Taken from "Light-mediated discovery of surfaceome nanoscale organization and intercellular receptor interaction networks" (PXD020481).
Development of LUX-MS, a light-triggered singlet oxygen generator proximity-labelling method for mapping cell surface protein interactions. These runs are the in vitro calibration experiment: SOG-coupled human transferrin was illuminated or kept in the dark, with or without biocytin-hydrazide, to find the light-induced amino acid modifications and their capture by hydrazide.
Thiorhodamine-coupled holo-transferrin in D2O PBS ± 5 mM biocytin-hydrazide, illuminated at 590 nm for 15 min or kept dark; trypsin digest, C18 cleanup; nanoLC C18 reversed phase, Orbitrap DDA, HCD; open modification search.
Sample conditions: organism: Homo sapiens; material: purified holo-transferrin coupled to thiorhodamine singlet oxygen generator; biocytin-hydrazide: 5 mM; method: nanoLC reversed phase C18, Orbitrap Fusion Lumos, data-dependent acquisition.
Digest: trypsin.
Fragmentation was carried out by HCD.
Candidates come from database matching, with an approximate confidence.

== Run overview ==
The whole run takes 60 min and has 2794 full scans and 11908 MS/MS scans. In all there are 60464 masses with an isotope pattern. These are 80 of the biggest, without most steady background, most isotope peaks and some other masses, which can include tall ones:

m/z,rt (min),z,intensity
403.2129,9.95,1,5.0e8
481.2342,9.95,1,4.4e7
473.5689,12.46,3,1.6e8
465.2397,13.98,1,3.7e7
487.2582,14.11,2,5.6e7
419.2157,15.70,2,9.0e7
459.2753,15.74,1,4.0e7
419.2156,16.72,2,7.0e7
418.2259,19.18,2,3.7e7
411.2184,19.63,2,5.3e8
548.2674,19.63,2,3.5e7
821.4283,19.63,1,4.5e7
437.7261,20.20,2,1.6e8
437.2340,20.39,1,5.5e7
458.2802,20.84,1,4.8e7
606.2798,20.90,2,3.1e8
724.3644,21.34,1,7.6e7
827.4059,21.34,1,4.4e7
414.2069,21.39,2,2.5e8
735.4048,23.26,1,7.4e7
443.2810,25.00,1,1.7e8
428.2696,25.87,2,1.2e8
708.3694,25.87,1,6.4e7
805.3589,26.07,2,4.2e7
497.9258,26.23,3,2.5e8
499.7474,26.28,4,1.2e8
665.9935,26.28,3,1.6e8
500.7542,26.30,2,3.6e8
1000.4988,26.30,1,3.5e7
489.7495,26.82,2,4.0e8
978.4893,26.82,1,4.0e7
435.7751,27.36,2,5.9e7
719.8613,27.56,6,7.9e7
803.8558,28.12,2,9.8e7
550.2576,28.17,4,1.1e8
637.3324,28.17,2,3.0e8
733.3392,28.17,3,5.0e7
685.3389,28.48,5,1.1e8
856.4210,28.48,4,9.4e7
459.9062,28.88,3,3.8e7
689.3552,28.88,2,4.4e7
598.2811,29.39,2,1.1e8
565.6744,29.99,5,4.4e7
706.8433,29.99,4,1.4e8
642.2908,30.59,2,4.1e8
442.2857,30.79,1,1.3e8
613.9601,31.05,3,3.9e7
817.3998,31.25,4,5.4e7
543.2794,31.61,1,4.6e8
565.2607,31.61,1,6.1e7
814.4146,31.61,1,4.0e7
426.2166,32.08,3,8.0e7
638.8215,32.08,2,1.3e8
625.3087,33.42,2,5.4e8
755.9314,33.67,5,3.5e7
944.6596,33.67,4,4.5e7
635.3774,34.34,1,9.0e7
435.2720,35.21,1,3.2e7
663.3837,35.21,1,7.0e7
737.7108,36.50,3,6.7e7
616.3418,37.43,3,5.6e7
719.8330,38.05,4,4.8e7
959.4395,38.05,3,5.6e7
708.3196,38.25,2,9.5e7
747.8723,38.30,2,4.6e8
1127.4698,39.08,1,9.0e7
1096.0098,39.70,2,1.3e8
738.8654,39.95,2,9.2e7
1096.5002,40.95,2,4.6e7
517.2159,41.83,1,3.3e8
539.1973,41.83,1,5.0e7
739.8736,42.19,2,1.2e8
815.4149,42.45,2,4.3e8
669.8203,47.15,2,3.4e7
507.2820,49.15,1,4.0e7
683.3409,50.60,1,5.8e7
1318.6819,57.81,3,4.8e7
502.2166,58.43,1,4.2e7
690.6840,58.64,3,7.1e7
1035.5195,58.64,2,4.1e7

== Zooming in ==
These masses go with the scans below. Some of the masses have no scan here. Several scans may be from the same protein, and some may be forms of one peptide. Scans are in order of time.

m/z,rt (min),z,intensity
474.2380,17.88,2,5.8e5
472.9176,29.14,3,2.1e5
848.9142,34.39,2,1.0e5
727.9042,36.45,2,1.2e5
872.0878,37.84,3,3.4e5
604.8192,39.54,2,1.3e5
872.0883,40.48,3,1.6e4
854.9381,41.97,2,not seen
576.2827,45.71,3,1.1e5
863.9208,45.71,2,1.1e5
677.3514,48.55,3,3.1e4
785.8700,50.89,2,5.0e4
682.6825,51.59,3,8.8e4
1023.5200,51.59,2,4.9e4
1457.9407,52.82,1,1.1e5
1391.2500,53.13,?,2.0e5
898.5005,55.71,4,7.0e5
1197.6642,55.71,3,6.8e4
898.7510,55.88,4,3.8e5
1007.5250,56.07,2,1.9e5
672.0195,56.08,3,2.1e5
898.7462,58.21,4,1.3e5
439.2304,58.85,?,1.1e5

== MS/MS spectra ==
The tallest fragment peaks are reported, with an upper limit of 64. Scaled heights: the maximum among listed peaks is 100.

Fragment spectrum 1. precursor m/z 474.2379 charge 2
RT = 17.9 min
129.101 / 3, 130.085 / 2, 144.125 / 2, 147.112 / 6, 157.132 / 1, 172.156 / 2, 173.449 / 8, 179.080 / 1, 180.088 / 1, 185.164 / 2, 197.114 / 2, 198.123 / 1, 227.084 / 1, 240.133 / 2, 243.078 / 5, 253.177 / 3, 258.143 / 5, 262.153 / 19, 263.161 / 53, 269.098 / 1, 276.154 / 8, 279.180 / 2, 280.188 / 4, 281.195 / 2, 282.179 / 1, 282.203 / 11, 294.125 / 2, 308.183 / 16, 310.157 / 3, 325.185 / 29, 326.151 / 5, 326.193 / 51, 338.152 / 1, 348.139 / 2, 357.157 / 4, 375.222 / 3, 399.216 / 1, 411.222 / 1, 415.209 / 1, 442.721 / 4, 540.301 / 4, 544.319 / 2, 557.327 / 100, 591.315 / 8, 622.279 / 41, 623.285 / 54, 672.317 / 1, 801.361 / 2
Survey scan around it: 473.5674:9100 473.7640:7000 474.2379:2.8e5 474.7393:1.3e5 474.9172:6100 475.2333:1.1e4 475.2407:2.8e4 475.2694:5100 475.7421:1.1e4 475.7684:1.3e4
Fragment ions:
- y1, 147.112
- y2, 276.154
- y3, 375.222
- b6, 672.317
- b7, 801.361
- y1-H2O, 129.101
- y1-NH3, 130.085
- y2-H2O, 258.143
Proposed peptide: SQEDLVEK, probability 25%
From: Complement factor I (CFI, P05156), if the peptide is right

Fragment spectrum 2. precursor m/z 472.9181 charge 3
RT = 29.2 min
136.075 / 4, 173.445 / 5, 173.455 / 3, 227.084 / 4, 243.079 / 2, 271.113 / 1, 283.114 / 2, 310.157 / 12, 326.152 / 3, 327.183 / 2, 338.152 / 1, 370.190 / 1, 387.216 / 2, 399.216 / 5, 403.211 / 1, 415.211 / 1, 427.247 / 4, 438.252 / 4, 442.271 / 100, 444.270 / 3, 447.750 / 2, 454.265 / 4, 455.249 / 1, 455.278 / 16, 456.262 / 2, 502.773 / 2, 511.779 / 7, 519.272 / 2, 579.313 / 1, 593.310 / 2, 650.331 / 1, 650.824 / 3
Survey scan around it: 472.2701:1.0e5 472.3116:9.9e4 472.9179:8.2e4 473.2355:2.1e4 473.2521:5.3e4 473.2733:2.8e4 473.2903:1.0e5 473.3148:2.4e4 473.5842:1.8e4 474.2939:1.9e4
Fragment ions:
- b8 2+, 447.750
- b9 2+, 511.779
- b10 2+, 593.310
- b11 2+, 650.331
- b9-H2O 2+, 502.773
- imm Y, 136.075
Proposed peptide: HVGRPFISQYNV, probability 70%
From: Complement factor I (CFI, P05156), if the peptide is right

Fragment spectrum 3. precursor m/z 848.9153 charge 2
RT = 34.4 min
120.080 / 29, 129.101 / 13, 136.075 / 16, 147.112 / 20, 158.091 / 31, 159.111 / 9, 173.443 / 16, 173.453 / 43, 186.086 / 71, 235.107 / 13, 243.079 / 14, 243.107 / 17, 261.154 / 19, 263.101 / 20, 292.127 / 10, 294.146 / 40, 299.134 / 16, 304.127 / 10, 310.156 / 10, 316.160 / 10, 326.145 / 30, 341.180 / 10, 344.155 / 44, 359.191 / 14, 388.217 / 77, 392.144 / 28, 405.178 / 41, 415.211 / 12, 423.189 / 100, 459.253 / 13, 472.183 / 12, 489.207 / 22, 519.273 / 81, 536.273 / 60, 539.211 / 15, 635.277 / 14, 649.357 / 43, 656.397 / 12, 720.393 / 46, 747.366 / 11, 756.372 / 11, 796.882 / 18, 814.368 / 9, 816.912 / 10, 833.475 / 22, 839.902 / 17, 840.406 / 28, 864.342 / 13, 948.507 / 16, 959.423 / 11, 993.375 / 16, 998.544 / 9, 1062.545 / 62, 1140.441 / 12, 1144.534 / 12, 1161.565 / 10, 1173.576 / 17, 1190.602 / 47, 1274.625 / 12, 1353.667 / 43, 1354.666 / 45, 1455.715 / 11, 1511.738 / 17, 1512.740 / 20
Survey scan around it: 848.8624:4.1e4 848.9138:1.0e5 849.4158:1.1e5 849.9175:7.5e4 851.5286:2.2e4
Fragment ions:
- y1, 147.112
- y2, 294.146
- y3, 423.189
- y4, 536.273
- y5, 649.357
- y6, 720.393
- y7, 833.475
- y8, 948.507
- y9, 1062.545
- y10, 1190.602
- y11, 1353.667
- y13, 1511.738
- y13 2+, 756.372
- b2, 186.086
- b3, 243.107
- b4, 344.155
- b6, 635.277
- b8, 864.342
- b12, 1274.625
- y1-H2O, 129.101
- y3-CH4SO, 359.191
- y3-H2O, 405.178
- y6-CH4SO, 656.397
- y9-CH4SO, 998.544
- y10-NH3, 1173.576
- y13-H2O 2+, 747.366
- b4-H2O, 326.145
- b5-H2O, 489.207
- b9-H2O, 959.423
- b11-NH3, 1144.534
- a2, 158.091
- a4, 316.160
- p-CH4SO 2+, 816.912
- p-H2O 2+, 839.902
- p-NH3 2+, 840.406
- internal YQ, 292.127
- imm Y, 136.075
- y11 13C, 1354.666
- y13 13C, 1512.740
Proposed peptide: NAGTYQNDIALIEM[Oxidation]K, probability 99%
From: Complement factor I (CFI, P05156)

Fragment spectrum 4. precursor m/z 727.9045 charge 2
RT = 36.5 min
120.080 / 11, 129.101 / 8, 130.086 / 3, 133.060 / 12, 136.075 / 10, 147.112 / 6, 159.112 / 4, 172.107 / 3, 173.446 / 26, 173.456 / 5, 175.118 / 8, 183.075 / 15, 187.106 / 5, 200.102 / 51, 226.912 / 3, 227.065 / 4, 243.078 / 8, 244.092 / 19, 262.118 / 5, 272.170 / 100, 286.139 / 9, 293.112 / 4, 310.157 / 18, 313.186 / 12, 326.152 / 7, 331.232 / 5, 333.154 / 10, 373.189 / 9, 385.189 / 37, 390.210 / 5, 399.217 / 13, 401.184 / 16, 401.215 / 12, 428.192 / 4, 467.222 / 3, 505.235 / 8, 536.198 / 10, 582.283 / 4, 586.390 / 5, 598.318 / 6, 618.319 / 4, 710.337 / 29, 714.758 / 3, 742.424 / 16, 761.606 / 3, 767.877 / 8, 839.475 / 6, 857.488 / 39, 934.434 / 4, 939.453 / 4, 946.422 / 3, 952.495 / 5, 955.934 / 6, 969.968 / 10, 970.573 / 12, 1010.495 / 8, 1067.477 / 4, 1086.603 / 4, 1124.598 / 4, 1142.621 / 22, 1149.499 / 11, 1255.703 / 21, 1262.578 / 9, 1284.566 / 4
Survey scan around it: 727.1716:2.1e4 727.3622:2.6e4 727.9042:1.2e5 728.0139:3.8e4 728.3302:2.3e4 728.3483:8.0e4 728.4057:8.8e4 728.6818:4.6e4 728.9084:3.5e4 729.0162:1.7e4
Fragment ions:
- y1, 147.112
- y3, 331.232
- y7, 857.488
- y8, 970.573
- y10, 1142.621
- y11, 1255.703
- b2, 200.102
- b3, 313.186
- b6, 598.318
- y1-H2O, 129.101
- y1-NH3, 130.086
- y10-H2O, 1124.598
- b2-NH3, 183.075
- b5-H2O, 467.222
- a2, 172.107
- internal LGD, 286.139
- internal PW[Oxidation]Q, 428.192
Proposed peptide: AQLGDLPW[Oxidation]QVAIK, probability 50% / AQLGDLP[Oxidation]WQVAIK, probability 20%
From: Complement factor I (CFI, P05156), if the peptide is right

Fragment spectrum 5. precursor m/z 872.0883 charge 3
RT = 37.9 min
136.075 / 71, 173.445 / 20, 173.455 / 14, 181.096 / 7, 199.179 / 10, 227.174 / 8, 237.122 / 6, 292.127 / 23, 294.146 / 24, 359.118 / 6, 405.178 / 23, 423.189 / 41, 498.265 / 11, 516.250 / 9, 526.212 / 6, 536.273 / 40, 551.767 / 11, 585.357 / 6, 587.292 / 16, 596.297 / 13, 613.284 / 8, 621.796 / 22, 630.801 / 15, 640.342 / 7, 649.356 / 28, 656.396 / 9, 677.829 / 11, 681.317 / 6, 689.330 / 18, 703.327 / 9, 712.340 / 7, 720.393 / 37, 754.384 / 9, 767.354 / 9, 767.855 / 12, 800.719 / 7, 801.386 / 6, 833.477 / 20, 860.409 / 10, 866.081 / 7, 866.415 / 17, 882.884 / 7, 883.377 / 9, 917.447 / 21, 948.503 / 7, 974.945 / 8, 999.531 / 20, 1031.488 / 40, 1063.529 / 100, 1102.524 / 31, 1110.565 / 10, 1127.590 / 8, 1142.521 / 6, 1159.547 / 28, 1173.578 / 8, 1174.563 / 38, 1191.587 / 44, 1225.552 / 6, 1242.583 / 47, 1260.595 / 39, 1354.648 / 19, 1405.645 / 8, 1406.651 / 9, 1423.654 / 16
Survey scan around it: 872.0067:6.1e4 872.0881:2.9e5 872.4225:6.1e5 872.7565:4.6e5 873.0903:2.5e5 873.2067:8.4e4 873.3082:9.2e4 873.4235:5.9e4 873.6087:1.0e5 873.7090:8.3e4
Against scan 3, this peptide measures about 917.43 Da heavier. Recurring here: scan 3's y2, y3, y4, y5, y6, y7 and y8.
Fragment ions:
- y2, 294.146
- y3, 423.189
- y4, 536.273
- y5, 649.356
- y6, 720.393
- y7, 833.477
- y8, 948.503
- y9, 1063.529
- y10, 1191.587
- y10 2+, 596.297
- y11, 1354.648
- y11 2+, 677.829
- b2, 227.174
- b5, 640.342
- b6, 754.384
- b7, 917.447
- b8, 1031.488
- b8 2+, 516.250
- b9, 1102.524
- b9 2+, 551.767
- b10, 1159.547
- b11, 1260.595
- b11 2+, 630.801
- b12, 1423.654
- y3-H2O, 405.178
- y5-CH4SO, 585.357
- y6-CH4SO, 656.396
- y9-CH4SO, 999.531
- y10-CH4SO, 1127.590
- y10-H2O, 1173.578
- y10-NH3, 1174.563
- y10-H2O 2+, 587.292
- b10-NH3, 1142.521
- b11-H2O, 1242.583
- b11-H2O 2+, 621.796
- b12-H2O, 1405.645
- b12-H2O 2+, 703.327
- b13-H2O 2+, 767.354
- b13-NH3 2+, 767.855
- a2, 199.179
- p-H2O 3+, 866.081
- p-NH3 3+, 866.415
- internal YQ, 292.127
- internal QN[Deamidated]D, 359.118
- imm Y, 136.075
- b12-H2O 13C, 1406.651
Proposed peptide: IIFHENYNAGTYQN[Deamidated]DIALIEM[Oxidation]K, probability 99%
From: Complement factor I (CFI, P05156)

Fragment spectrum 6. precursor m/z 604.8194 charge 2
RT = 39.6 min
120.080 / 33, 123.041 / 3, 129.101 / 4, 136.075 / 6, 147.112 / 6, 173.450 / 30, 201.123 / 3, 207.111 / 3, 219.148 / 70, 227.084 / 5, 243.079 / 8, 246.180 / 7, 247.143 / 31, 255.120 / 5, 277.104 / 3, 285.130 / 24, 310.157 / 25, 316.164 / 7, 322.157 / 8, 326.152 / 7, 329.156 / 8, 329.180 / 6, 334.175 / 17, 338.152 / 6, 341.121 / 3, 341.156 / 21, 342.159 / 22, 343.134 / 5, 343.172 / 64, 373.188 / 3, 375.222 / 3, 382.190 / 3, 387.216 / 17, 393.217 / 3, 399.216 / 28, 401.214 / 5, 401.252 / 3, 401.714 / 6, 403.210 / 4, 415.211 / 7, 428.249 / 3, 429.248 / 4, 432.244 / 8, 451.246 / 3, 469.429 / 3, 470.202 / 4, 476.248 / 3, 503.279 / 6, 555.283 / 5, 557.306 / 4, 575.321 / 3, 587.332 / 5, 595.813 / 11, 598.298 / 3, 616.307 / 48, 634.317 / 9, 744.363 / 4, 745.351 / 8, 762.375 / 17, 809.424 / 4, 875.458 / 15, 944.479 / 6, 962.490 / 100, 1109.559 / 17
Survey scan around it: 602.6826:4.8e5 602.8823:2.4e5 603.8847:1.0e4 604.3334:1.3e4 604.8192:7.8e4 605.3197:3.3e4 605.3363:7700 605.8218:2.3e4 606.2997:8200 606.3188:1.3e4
Fragment ions:
- y1, 147.112
- y2, 246.180
- y3, 375.222
- y4, 432.244
- y5, 634.317
- y6, 762.375
- y7, 875.458
- y8, 962.490
- y9, 1109.559
- y9 2+, 555.283
- b2, 247.143
- b3, 334.175
- b5, 575.321
- y1-H2O, 129.101
- y5-H2O, 616.307
- y6-H2O, 744.363
- y6-NH3, 745.351
- y8-H2O, 944.479
- b3-H2O, 316.164
- b4-H2O, 429.248
- b5-H2O, 557.306
- a2, 219.148
- p-H2O 2+, 595.813
- internal SL, 201.123
- internal SLQ, 329.180
- internal FSLQ, 476.248
- imm F, 120.080
Proposed peptide: VFSLQW[Oxidation]GEVK, probability 90%
From: Complement factor I (CFI, P05156)

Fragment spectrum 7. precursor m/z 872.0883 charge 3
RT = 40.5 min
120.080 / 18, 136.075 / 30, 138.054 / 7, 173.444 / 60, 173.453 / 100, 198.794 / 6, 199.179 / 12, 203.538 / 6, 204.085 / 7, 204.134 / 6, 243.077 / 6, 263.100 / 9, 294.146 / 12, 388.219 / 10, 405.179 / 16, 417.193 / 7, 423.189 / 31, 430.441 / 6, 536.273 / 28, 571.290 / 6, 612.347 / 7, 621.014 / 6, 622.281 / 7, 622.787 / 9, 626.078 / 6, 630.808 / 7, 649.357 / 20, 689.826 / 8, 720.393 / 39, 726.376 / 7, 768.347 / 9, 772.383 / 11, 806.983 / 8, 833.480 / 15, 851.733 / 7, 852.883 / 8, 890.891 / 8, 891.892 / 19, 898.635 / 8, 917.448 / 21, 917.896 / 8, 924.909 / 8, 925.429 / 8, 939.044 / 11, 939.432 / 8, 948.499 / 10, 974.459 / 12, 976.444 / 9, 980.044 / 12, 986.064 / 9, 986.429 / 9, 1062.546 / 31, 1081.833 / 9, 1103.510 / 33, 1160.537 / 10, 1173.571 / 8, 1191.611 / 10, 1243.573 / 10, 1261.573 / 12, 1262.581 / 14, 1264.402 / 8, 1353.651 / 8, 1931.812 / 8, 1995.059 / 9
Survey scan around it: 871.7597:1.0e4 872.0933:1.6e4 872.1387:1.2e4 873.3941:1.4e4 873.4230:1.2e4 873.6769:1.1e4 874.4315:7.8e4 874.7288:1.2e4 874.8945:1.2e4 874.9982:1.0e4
Same precursor as scan 5, but 3 min later. A modification may sit on another residue here, which would move the fragments between the two sites. Shared peaks include that scan's b7, y2, y3, y4, y5, y6, y7 and y8.
Fragment ions:
- y2, 294.146
- y3, 423.189
- y4, 536.273
- y5, 649.357
- y6, 720.393
- y7, 833.480
- y8, 948.499
- y9, 1062.546
- b7, 917.448
- b9, 1103.510
- b10, 1160.537
- b11, 1261.573
- y3-H2O, 405.179
- y10-NH3, 1173.571
- b11-H2O, 1243.573
- b13-NH3 2+, 768.347
- a2, 199.179
- imm F, 120.080
- imm Y, 136.075
- b11 13C, 1262.581
Proposed peptide: IIFHENYN[Deamidated]AGTYQNDIALIEM[Oxidation]K, probability 95%
From: Complement factor I (CFI, P05156)

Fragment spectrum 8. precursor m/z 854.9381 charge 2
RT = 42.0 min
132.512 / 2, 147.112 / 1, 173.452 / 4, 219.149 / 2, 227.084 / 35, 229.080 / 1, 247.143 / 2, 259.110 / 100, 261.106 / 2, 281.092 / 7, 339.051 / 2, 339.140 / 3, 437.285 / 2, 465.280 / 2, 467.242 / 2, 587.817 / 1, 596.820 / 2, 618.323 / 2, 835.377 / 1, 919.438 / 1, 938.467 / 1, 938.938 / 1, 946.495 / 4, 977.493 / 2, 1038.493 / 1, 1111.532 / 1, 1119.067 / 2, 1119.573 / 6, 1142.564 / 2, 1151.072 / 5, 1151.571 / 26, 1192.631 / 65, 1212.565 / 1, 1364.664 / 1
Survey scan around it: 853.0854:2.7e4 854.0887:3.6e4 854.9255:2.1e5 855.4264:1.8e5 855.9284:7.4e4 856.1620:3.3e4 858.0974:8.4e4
Fragment ions: nothing assigned
Proposed peptide: no reliable match

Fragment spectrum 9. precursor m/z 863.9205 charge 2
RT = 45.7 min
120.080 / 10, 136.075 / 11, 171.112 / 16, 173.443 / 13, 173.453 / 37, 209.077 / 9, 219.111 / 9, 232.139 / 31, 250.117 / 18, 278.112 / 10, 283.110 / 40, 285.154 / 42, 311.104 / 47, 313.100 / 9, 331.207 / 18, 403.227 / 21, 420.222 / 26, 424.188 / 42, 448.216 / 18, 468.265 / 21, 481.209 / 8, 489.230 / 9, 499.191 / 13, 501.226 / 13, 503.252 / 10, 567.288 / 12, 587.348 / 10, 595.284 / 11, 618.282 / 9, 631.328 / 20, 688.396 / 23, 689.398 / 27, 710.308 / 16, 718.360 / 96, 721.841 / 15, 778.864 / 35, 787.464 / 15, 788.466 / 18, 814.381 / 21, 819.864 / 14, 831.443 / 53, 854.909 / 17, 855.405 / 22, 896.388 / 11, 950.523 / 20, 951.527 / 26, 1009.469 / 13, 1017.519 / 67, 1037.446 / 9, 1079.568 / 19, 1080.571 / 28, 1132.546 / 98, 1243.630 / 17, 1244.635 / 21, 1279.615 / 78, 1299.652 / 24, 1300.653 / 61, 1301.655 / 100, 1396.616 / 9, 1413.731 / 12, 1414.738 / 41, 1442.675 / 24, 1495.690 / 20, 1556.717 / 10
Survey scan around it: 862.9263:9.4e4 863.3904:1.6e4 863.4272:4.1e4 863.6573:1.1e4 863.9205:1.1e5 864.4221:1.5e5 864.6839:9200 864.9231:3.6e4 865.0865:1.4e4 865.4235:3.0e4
Fragment ions:
- y2, 232.139
- y3, 331.207
- y4, 468.265
- y5, 631.328
- y6, 718.360
- y7, 831.443
- y8, 1017.519
- y9, 1132.546
- y10, 1279.615
- y11, 1442.675
- y11 2+, 721.841
- y12, 1556.717
- y12 2+, 778.864
- y13 2+, 814.381
- b2, 171.112
- b3, 285.154
- b4, 448.216
- b5, 595.284
- b6, 710.308
- b7, 896.388
- b8, 1009.469
- b11, 1396.616
- b12, 1495.690
- a4, 420.222
- a5, 567.288
- p-H2O 2+, 854.909
- p-NH3 2+, 855.405
- internal NY-CO, 250.117
- internal NY, 278.112
- imm F, 120.080
- imm Y, 136.075
Proposed peptide: VANYFDWISYHVGR, probability 99%
From: Complement factor I (CFI, P05156)

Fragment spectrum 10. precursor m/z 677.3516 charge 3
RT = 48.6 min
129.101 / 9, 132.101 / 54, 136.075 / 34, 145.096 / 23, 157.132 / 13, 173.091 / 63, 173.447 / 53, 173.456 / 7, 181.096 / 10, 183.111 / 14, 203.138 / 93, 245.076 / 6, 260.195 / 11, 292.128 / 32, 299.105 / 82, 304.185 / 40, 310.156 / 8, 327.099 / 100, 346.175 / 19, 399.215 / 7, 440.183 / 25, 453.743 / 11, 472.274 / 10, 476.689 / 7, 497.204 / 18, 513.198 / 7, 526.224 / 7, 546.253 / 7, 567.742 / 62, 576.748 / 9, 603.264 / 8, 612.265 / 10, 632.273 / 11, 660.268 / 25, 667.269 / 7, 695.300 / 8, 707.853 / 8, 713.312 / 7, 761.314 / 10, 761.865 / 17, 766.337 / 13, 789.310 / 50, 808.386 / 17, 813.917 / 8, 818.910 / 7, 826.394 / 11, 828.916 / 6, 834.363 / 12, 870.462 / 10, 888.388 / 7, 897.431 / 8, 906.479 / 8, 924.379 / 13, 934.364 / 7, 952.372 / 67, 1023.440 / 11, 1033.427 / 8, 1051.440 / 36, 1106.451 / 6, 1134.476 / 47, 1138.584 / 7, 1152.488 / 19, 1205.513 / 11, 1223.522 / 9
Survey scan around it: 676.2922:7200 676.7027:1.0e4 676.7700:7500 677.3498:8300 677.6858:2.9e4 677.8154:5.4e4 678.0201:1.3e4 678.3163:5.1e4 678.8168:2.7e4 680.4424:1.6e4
Fragment ions: nothing assigned
Proposed peptide: unidentified

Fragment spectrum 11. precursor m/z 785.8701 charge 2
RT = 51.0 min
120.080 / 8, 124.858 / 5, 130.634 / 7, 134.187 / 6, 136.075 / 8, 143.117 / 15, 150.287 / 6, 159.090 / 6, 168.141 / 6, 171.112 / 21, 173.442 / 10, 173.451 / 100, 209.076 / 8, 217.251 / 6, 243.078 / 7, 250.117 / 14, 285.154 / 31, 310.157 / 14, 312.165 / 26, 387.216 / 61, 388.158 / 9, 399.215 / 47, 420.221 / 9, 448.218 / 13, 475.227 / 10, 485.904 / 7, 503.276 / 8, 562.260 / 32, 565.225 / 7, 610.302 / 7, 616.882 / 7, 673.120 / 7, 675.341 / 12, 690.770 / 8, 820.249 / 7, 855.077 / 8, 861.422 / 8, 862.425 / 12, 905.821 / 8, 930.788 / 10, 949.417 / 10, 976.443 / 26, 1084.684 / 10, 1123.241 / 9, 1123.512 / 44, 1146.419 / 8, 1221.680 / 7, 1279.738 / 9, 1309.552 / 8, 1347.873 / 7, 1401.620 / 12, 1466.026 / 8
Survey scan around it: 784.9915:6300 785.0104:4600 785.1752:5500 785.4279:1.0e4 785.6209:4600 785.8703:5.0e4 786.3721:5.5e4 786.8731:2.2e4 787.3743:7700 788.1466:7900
Against scan 9, the neutral mass is about 156.10 Da lighter. Recurring here: that scan's b2, b3 and b4. Shifted by that mass: scan 9's y4 to 312.165 (y3 here), y5 to 475.227 (y4 here), y6 to 562.260 (y5 here), y7 to 675.341 (y6 here), y8 to 861.422 (y7 here).
Fragment ions:
- y3, 312.165
- y4, 475.227
- y5, 562.260
- y6, 675.341
- y7, 861.422
- y8, 976.443
- y9, 1123.512
- b2, 171.112
- b3, 285.154
- b4, 448.218
- a2, 143.117
- a4, 420.221
- internal SYH, 388.158
- imm F, 120.080
- imm Y, 136.075
- imm W, 159.090
Proposed peptide: VANYFDWISYHVG, probability 99%
From: Complement factor I (CFI, P05156)

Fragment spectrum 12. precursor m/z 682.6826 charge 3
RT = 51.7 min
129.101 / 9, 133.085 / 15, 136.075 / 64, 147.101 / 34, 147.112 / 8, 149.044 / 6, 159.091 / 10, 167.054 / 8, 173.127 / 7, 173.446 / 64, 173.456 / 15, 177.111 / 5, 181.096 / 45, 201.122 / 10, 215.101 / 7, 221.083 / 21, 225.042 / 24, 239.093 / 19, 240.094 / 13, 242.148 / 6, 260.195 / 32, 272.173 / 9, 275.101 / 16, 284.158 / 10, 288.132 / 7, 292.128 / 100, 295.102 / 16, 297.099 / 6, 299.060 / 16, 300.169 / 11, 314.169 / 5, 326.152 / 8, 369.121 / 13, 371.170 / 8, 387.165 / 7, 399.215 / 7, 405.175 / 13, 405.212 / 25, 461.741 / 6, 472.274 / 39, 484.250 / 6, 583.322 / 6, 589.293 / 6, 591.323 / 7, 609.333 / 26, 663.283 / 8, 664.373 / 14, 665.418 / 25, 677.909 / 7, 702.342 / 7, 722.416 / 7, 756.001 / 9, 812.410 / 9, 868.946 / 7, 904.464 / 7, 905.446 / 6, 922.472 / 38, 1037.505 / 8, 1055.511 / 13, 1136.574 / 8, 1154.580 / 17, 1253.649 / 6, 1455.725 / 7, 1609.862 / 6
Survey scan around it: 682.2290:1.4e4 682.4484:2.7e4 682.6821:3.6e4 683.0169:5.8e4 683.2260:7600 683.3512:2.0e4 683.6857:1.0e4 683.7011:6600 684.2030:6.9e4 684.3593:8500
Fragment ions:
- y1, 147.112
- y2, 260.195
- y4, 472.274
- y5, 609.333
- y6, 722.416
- y8, 1055.511
- y9, 1154.580
- y10, 1253.649
- b2, 292.128
- b3, 405.212
- y1-H2O, 129.101
- y5-H2O, 591.323
- y7-H2O, 922.472
- y7-H2O 2+, 461.741
- y8-H2O, 1037.505
- y9-H2O, 1136.574
- y13-H2O 2+, 812.410
- y14-H2O 2+, 868.946
- b2-NH3, 275.101
- internal TV-CO, 173.127
- internal TV, 201.122
- internal VD, 215.101
- internal QI, 242.148
- internal IW-CO, 272.173
- internal WT, 288.132
- internal IW, 300.169
- internal VVD, 314.169
- imm Y, 136.075
- imm W, 159.091
Proposed peptide: YQIWTTVVDW[Dioxidation]IHPDLK, probability 90%
From: Complement factor I (CFI, P05156)

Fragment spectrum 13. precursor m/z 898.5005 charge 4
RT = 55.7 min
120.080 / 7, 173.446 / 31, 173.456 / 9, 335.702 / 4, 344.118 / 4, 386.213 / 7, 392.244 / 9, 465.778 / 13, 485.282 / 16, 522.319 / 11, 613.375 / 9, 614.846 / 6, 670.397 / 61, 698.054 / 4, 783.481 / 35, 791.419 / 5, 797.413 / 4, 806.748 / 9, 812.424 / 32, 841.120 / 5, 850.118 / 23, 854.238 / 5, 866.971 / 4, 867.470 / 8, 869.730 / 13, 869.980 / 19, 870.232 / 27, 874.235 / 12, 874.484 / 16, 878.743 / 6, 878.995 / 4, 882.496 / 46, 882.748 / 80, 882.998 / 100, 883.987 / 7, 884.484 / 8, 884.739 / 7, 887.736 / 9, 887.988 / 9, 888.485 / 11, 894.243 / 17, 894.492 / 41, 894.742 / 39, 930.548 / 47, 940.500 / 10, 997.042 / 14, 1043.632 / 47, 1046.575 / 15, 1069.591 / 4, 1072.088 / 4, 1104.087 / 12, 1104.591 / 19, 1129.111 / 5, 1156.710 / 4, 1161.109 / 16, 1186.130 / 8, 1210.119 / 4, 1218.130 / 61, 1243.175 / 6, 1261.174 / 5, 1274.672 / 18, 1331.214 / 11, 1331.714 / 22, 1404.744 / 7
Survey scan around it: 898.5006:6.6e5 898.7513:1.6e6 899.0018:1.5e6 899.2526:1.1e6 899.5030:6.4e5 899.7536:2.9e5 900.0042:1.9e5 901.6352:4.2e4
Fragment ions:
- y3, 386.213
- y4, 485.282
- y5, 613.375
- y6, 670.397
- y6 2+, 335.702
- y7, 783.481
- y7 2+, 392.244
- y8, 930.548
- y8 2+, 465.778
- y9, 1043.632
- y9 2+, 522.319
- y10, 1156.710
- y29 4+, 870.232
- b10 2+, 614.846
- b14 2+, 866.971
- b15 2+, 940.500
- b16 2+, 997.042
- b17 2+, 1046.575
- b17 3+, 698.054
- b18 2+, 1104.087
- b19 2+, 1161.109
- b20 2+, 1218.130
- b20 3+, 812.424
- b21 2+, 1274.672
- b21 3+, 850.118
- b22 2+, 1331.214
- b23 2+, 1404.744
- p-CH4SO 4+, 882.496
- p-NH3 4+, 894.243
- internal DNN, 344.118
- imm F, 120.080
- b14 2+ 13C, 867.470
- p-CH4SO 4+ 13C, 882.748
- p-CH4SO 4+ 13C2, 882.998
- p-NH3 4+ 13C, 894.492
- p-NH3 4+ 13C2, 894.742
- b18 2+ 13C, 1104.591
- b22 2+ 13C, 1331.714
Proposed peptide: LNSQRLVFNRPFLM[Oxidation]FIVDNNILFLGKVNRP, probability 98%
From: Plasma serine protease inhibitor (SERPINA5, P05154)

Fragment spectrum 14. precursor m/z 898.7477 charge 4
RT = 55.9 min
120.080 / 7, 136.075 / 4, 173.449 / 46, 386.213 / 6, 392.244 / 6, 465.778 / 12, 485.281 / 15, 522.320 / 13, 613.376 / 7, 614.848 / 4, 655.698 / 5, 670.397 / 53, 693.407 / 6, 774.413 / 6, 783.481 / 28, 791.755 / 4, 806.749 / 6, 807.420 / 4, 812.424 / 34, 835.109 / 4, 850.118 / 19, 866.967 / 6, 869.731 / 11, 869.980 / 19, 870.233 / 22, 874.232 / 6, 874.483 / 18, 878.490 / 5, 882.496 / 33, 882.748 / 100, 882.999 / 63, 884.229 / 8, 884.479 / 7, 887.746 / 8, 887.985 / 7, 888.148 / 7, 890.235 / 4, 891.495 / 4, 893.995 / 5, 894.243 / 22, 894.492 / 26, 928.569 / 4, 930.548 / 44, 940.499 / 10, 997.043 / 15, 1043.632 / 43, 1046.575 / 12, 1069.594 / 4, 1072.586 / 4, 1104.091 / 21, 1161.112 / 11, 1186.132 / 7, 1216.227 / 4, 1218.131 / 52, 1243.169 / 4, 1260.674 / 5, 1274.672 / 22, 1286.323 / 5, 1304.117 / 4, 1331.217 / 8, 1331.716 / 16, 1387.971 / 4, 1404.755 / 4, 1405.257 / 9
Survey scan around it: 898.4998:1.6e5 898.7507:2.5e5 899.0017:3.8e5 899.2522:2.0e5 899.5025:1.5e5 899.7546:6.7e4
Fragment ions:
- y3, 386.213
- y4, 485.281
- y5, 613.376
- y6, 670.397
- y7, 783.481
- y7 2+, 392.244
- y8, 930.548
- y8 2+, 465.778
- y9, 1043.632
- y9 2+, 522.320
- b9, 1072.586
- b10 2+, 614.848
- b14 2+, 866.967
- b15 2+, 940.499
- b16 2+, 997.043
- b17 2+, 1046.575
- b18 2+, 1104.091
- b19 2+, 1161.112
- b19 3+, 774.413
- b20 2+, 1218.131
- b20 3+, 812.424
- b21 2+, 1274.672
- b21 3+, 850.118
- b22 2+, 1331.217
- b23 2+, 1404.755
- p-CH4SO 4+, 882.496
- p-H2O 4+, 893.995
- p-NH3 4+, 894.243
- imm F, 120.080
- p-CH4SO 4+ 13C, 882.748
- p-CH4SO 4+ 13C2, 882.999
- p-NH3 4+ 13C, 894.492
- b22 2+ 13C, 1331.716
- b23 2+ 13C, 1405.257
Proposed peptide: LNSQRLVFNRPFLM[Oxidation]FIVDNNILFLGKVNRP as its M+1 isotope, probability 90%
From: Plasma serine protease inhibitor (SERPINA5, P05154)

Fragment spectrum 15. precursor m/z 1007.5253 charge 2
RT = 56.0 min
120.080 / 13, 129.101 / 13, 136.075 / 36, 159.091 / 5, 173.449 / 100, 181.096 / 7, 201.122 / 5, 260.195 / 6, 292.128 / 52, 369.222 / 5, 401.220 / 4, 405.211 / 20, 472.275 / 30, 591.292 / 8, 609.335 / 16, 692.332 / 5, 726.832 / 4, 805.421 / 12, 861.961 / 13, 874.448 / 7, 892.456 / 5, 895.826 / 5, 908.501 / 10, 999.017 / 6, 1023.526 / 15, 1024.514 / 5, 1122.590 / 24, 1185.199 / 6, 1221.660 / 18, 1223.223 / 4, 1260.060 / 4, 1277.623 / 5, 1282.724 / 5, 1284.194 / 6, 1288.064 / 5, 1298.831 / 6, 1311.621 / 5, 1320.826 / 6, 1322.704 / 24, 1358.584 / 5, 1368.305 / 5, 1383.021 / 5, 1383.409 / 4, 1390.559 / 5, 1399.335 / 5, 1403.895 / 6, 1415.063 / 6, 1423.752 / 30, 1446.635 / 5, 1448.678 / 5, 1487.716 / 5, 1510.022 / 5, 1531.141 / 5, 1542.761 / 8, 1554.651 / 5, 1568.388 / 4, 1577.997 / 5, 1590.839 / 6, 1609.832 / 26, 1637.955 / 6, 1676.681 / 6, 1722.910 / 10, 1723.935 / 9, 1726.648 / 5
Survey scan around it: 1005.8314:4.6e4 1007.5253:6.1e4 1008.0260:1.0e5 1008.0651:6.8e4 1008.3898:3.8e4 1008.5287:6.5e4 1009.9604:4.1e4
Against scan 12, the neutral mass is about 31.99 Da lighter. Recurring here: that scan's b2, b3, y2, y4 and y5. Moved by the same mass: that scan's y8 to 1023.526, y9 to 1122.590, y10 to 1221.660.
Fragment ions:
- y2, 260.195
- y4, 472.275
- y5, 609.335
- y7, 908.501
- y8, 1023.526
- y9, 1122.590
- y10, 1221.660
- y11, 1322.704
- y12, 1423.752
- y13, 1609.832
- y13 2+, 805.421
- y14, 1722.910
- y14 2+, 861.961
- b2, 292.128
- b3, 405.211
- b4, 591.292
- b5, 692.332
- b7, 892.456
- b12, 1542.761
- y1-H2O, 129.101
- b7-H2O, 874.448
- p-NH3 2+, 999.017
- internal TV, 201.122
- internal IWT, 401.220
- imm Y, 136.075
- imm W, 159.091
Proposed peptide: YQIWTTVVDWIHPDLK, probability 99%
From: Complement factor I (CFI, P05156)

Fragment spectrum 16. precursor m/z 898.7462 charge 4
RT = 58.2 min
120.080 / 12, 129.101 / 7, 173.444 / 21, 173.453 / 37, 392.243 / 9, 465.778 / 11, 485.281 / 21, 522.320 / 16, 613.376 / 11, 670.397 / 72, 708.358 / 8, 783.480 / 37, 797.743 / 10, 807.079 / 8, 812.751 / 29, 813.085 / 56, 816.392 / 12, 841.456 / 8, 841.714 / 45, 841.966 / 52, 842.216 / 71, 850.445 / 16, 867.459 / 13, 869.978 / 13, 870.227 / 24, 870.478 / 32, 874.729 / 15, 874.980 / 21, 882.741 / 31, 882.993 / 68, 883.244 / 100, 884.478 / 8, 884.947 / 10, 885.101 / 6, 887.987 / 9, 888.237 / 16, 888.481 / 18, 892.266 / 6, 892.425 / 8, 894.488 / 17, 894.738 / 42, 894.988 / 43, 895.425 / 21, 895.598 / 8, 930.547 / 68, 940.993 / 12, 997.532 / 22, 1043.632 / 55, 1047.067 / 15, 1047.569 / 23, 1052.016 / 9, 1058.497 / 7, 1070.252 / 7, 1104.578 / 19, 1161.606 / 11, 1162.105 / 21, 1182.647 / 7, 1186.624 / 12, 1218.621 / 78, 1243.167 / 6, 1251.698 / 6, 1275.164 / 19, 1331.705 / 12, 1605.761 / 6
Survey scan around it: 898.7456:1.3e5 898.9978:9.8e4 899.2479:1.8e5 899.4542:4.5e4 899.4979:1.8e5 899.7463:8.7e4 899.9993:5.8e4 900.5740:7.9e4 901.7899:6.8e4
Compared with scan 13, the neutral mass is about 0.98 Da heavier. Shared peaks include that scan's y5, y6, y7, y7 2+, y8, y8 2+, y9 and y9 2+. Moved by the same mass, divided by the ion's charge: that scan's b14 2+ to 867.459, b15 2+ to 940.993, b16 2+ to 997.532, b17 2+ to 1047.067, b18 2+ to 1104.578.
Fragment ions:
- y4, 485.281
- y5, 613.376
- y6, 670.397
- y7, 783.480
- y7 2+, 392.243
- y8, 930.547
- y8 2+, 465.778
- y9, 1043.632
- y9 2+, 522.320
- y28 4+, 841.714
- b14 2+, 867.459
- b15 2+, 940.993
- b16 2+, 997.532
- b17 2+, 1047.067
- b18 2+, 1104.578
- b19 2+, 1161.606
- b20 2+, 1218.621
- b20 3+, 812.751
- b21 2+, 1275.164
- b21 3+, 850.445
- b22 2+, 1331.705
- p-CH4SO 4+, 882.741
- p-NH3 4+, 894.488
- imm F, 120.080
- b20 3+ 13C, 813.085
- y28 4+ 13C, 841.966
- y28 4+ 13C2, 842.216
- p-CH4SO 4+ 13C, 882.993
- p-CH4SO 4+ 13C2, 883.244
- p-NH3 4+ 13C, 894.738
- p-NH3 4+ 13C2, 894.988
- b17 2+ 13C, 1047.569
- b19 2+ 13C, 1162.105
Proposed peptide: LN[Deamidated]SQRLVFNRPFLM[Oxidation]FIVDNNILFLGKVNRP, probability 55% / LNSQRLVFN[Deamidated]RPFLM[Oxidation]FIVDNNILFLGKVNRP, probability 20% / LN[Deamidated]SQRLVFNRP[Oxidation]FLMFIVDNNILFLGKVNRP, probability 5%
From: Plasma serine protease inhibitor (SERPINA5, P05154), if the peptide is right

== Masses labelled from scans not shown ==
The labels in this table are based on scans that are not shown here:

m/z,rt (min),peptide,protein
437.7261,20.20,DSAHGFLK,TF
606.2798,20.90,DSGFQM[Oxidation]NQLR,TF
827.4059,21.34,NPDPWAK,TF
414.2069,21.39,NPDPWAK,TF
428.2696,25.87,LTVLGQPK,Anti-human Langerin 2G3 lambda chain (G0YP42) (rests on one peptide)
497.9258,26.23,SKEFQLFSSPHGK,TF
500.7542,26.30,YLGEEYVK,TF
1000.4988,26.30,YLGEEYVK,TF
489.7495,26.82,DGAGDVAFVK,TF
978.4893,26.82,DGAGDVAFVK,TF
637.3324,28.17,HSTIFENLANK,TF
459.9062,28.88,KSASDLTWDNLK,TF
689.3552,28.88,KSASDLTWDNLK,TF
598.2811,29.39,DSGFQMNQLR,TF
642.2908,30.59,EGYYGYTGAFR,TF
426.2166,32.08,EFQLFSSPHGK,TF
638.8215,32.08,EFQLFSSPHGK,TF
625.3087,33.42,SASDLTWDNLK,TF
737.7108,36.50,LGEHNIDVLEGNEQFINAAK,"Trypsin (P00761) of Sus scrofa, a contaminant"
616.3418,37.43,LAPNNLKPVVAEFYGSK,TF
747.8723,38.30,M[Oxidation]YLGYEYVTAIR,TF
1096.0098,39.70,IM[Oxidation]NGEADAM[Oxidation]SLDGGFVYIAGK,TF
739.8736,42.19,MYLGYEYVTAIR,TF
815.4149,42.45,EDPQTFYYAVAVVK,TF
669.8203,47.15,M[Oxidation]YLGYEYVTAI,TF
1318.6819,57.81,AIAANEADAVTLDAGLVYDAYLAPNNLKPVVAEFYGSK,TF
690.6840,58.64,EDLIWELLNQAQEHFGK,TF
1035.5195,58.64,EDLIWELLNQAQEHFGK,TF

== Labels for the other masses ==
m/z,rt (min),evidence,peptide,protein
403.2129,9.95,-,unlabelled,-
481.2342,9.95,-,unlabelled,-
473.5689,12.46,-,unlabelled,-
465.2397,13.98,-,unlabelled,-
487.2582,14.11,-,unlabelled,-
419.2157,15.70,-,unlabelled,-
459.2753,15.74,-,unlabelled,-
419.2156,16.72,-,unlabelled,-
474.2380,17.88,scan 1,SQEDLVEK (only a guess),"CFI, if the peptide is right"
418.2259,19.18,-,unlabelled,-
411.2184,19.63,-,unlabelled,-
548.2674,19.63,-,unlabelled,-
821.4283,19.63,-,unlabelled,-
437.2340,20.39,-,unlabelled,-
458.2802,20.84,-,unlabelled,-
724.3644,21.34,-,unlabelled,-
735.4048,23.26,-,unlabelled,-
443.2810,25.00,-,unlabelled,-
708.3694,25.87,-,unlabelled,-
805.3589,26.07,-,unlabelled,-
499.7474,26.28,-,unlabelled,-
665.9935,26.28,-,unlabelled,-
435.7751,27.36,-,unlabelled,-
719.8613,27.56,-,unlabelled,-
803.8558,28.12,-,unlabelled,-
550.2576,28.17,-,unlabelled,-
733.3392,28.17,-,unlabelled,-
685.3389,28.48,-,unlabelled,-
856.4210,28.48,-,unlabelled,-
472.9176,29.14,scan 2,HVGRPFISQYNV (uncertain),"CFI, if the peptide is right"
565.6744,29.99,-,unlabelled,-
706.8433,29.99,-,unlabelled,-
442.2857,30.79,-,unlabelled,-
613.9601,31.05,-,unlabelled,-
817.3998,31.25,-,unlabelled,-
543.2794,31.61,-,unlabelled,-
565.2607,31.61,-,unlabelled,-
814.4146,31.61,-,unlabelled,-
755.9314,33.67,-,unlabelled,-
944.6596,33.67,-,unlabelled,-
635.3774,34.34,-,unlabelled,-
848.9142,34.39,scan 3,NAGTYQNDIALIEM[Oxidation]K,CFI
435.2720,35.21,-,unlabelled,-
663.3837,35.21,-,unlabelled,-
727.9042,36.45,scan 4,AQLGDLPW[Oxidation]QVAIK (uncertain),"CFI, if the peptide is right"
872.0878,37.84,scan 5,IIFHENYNAGTYQN[Deamidated]DIALIEM[Oxidation]K,CFI
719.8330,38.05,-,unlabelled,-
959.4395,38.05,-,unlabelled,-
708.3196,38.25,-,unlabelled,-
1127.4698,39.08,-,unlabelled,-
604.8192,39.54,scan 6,VFSLQW[Oxidation]GEVK,CFI
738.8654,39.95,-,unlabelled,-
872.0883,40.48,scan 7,IIFHENYN[Deamidated]AGTYQNDIALIEM[Oxidation]K,CFI
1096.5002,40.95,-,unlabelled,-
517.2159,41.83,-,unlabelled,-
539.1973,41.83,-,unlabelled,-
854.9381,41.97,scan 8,unlabelled,-
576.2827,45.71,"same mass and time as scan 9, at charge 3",VANYFDWISYHVGR,CFI
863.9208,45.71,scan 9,VANYFDWISYHVGR,CFI
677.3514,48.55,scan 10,unlabelled,-
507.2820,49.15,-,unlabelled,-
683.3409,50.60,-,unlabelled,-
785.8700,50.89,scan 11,VANYFDWISYHVG,CFI
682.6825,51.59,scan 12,YQIWTTVVDW[Dioxidation]IHPDLK,CFI
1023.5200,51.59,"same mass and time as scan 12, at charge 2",YQIWTTVVDW[Dioxidation]IHPDLK,CFI
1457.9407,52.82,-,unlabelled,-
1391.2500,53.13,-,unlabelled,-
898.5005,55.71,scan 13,LNSQRLVFNRPFLM[Oxidation]FIVDNNILFLGKVNRP,SERPINA5
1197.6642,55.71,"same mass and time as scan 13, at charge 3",LNSQRLVFNRPFLM[Oxidation]FIVDNNILFLGKVNRP,SERPINA5
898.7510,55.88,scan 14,LNSQRLVFNRPFLM[Oxidation]FIVDNNILFLGKVNRP as its M+1 isotope,SERPINA5
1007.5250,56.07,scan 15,YQIWTTVVDWIHPDLK,CFI
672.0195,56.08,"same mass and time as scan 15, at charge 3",YQIWTTVVDWIHPDLK,CFI
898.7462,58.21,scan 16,LN[Deamidated]SQRLVFNRPFLM[Oxidation]FIVDNNILFLGKVNRP (uncertain),"SERPINA5, if the peptide is right"
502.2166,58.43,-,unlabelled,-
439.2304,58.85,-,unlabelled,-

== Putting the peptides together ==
- Scans 3, 5, 6, 7, 9, 11, 12 and 15: 6 peptides of Complement factor I (CFI, P05156). These scans cover residues 390-405, 415-436, 481-490 and 562-575 of its 583 residues. Scans 1, 2 and 4 may belong here too.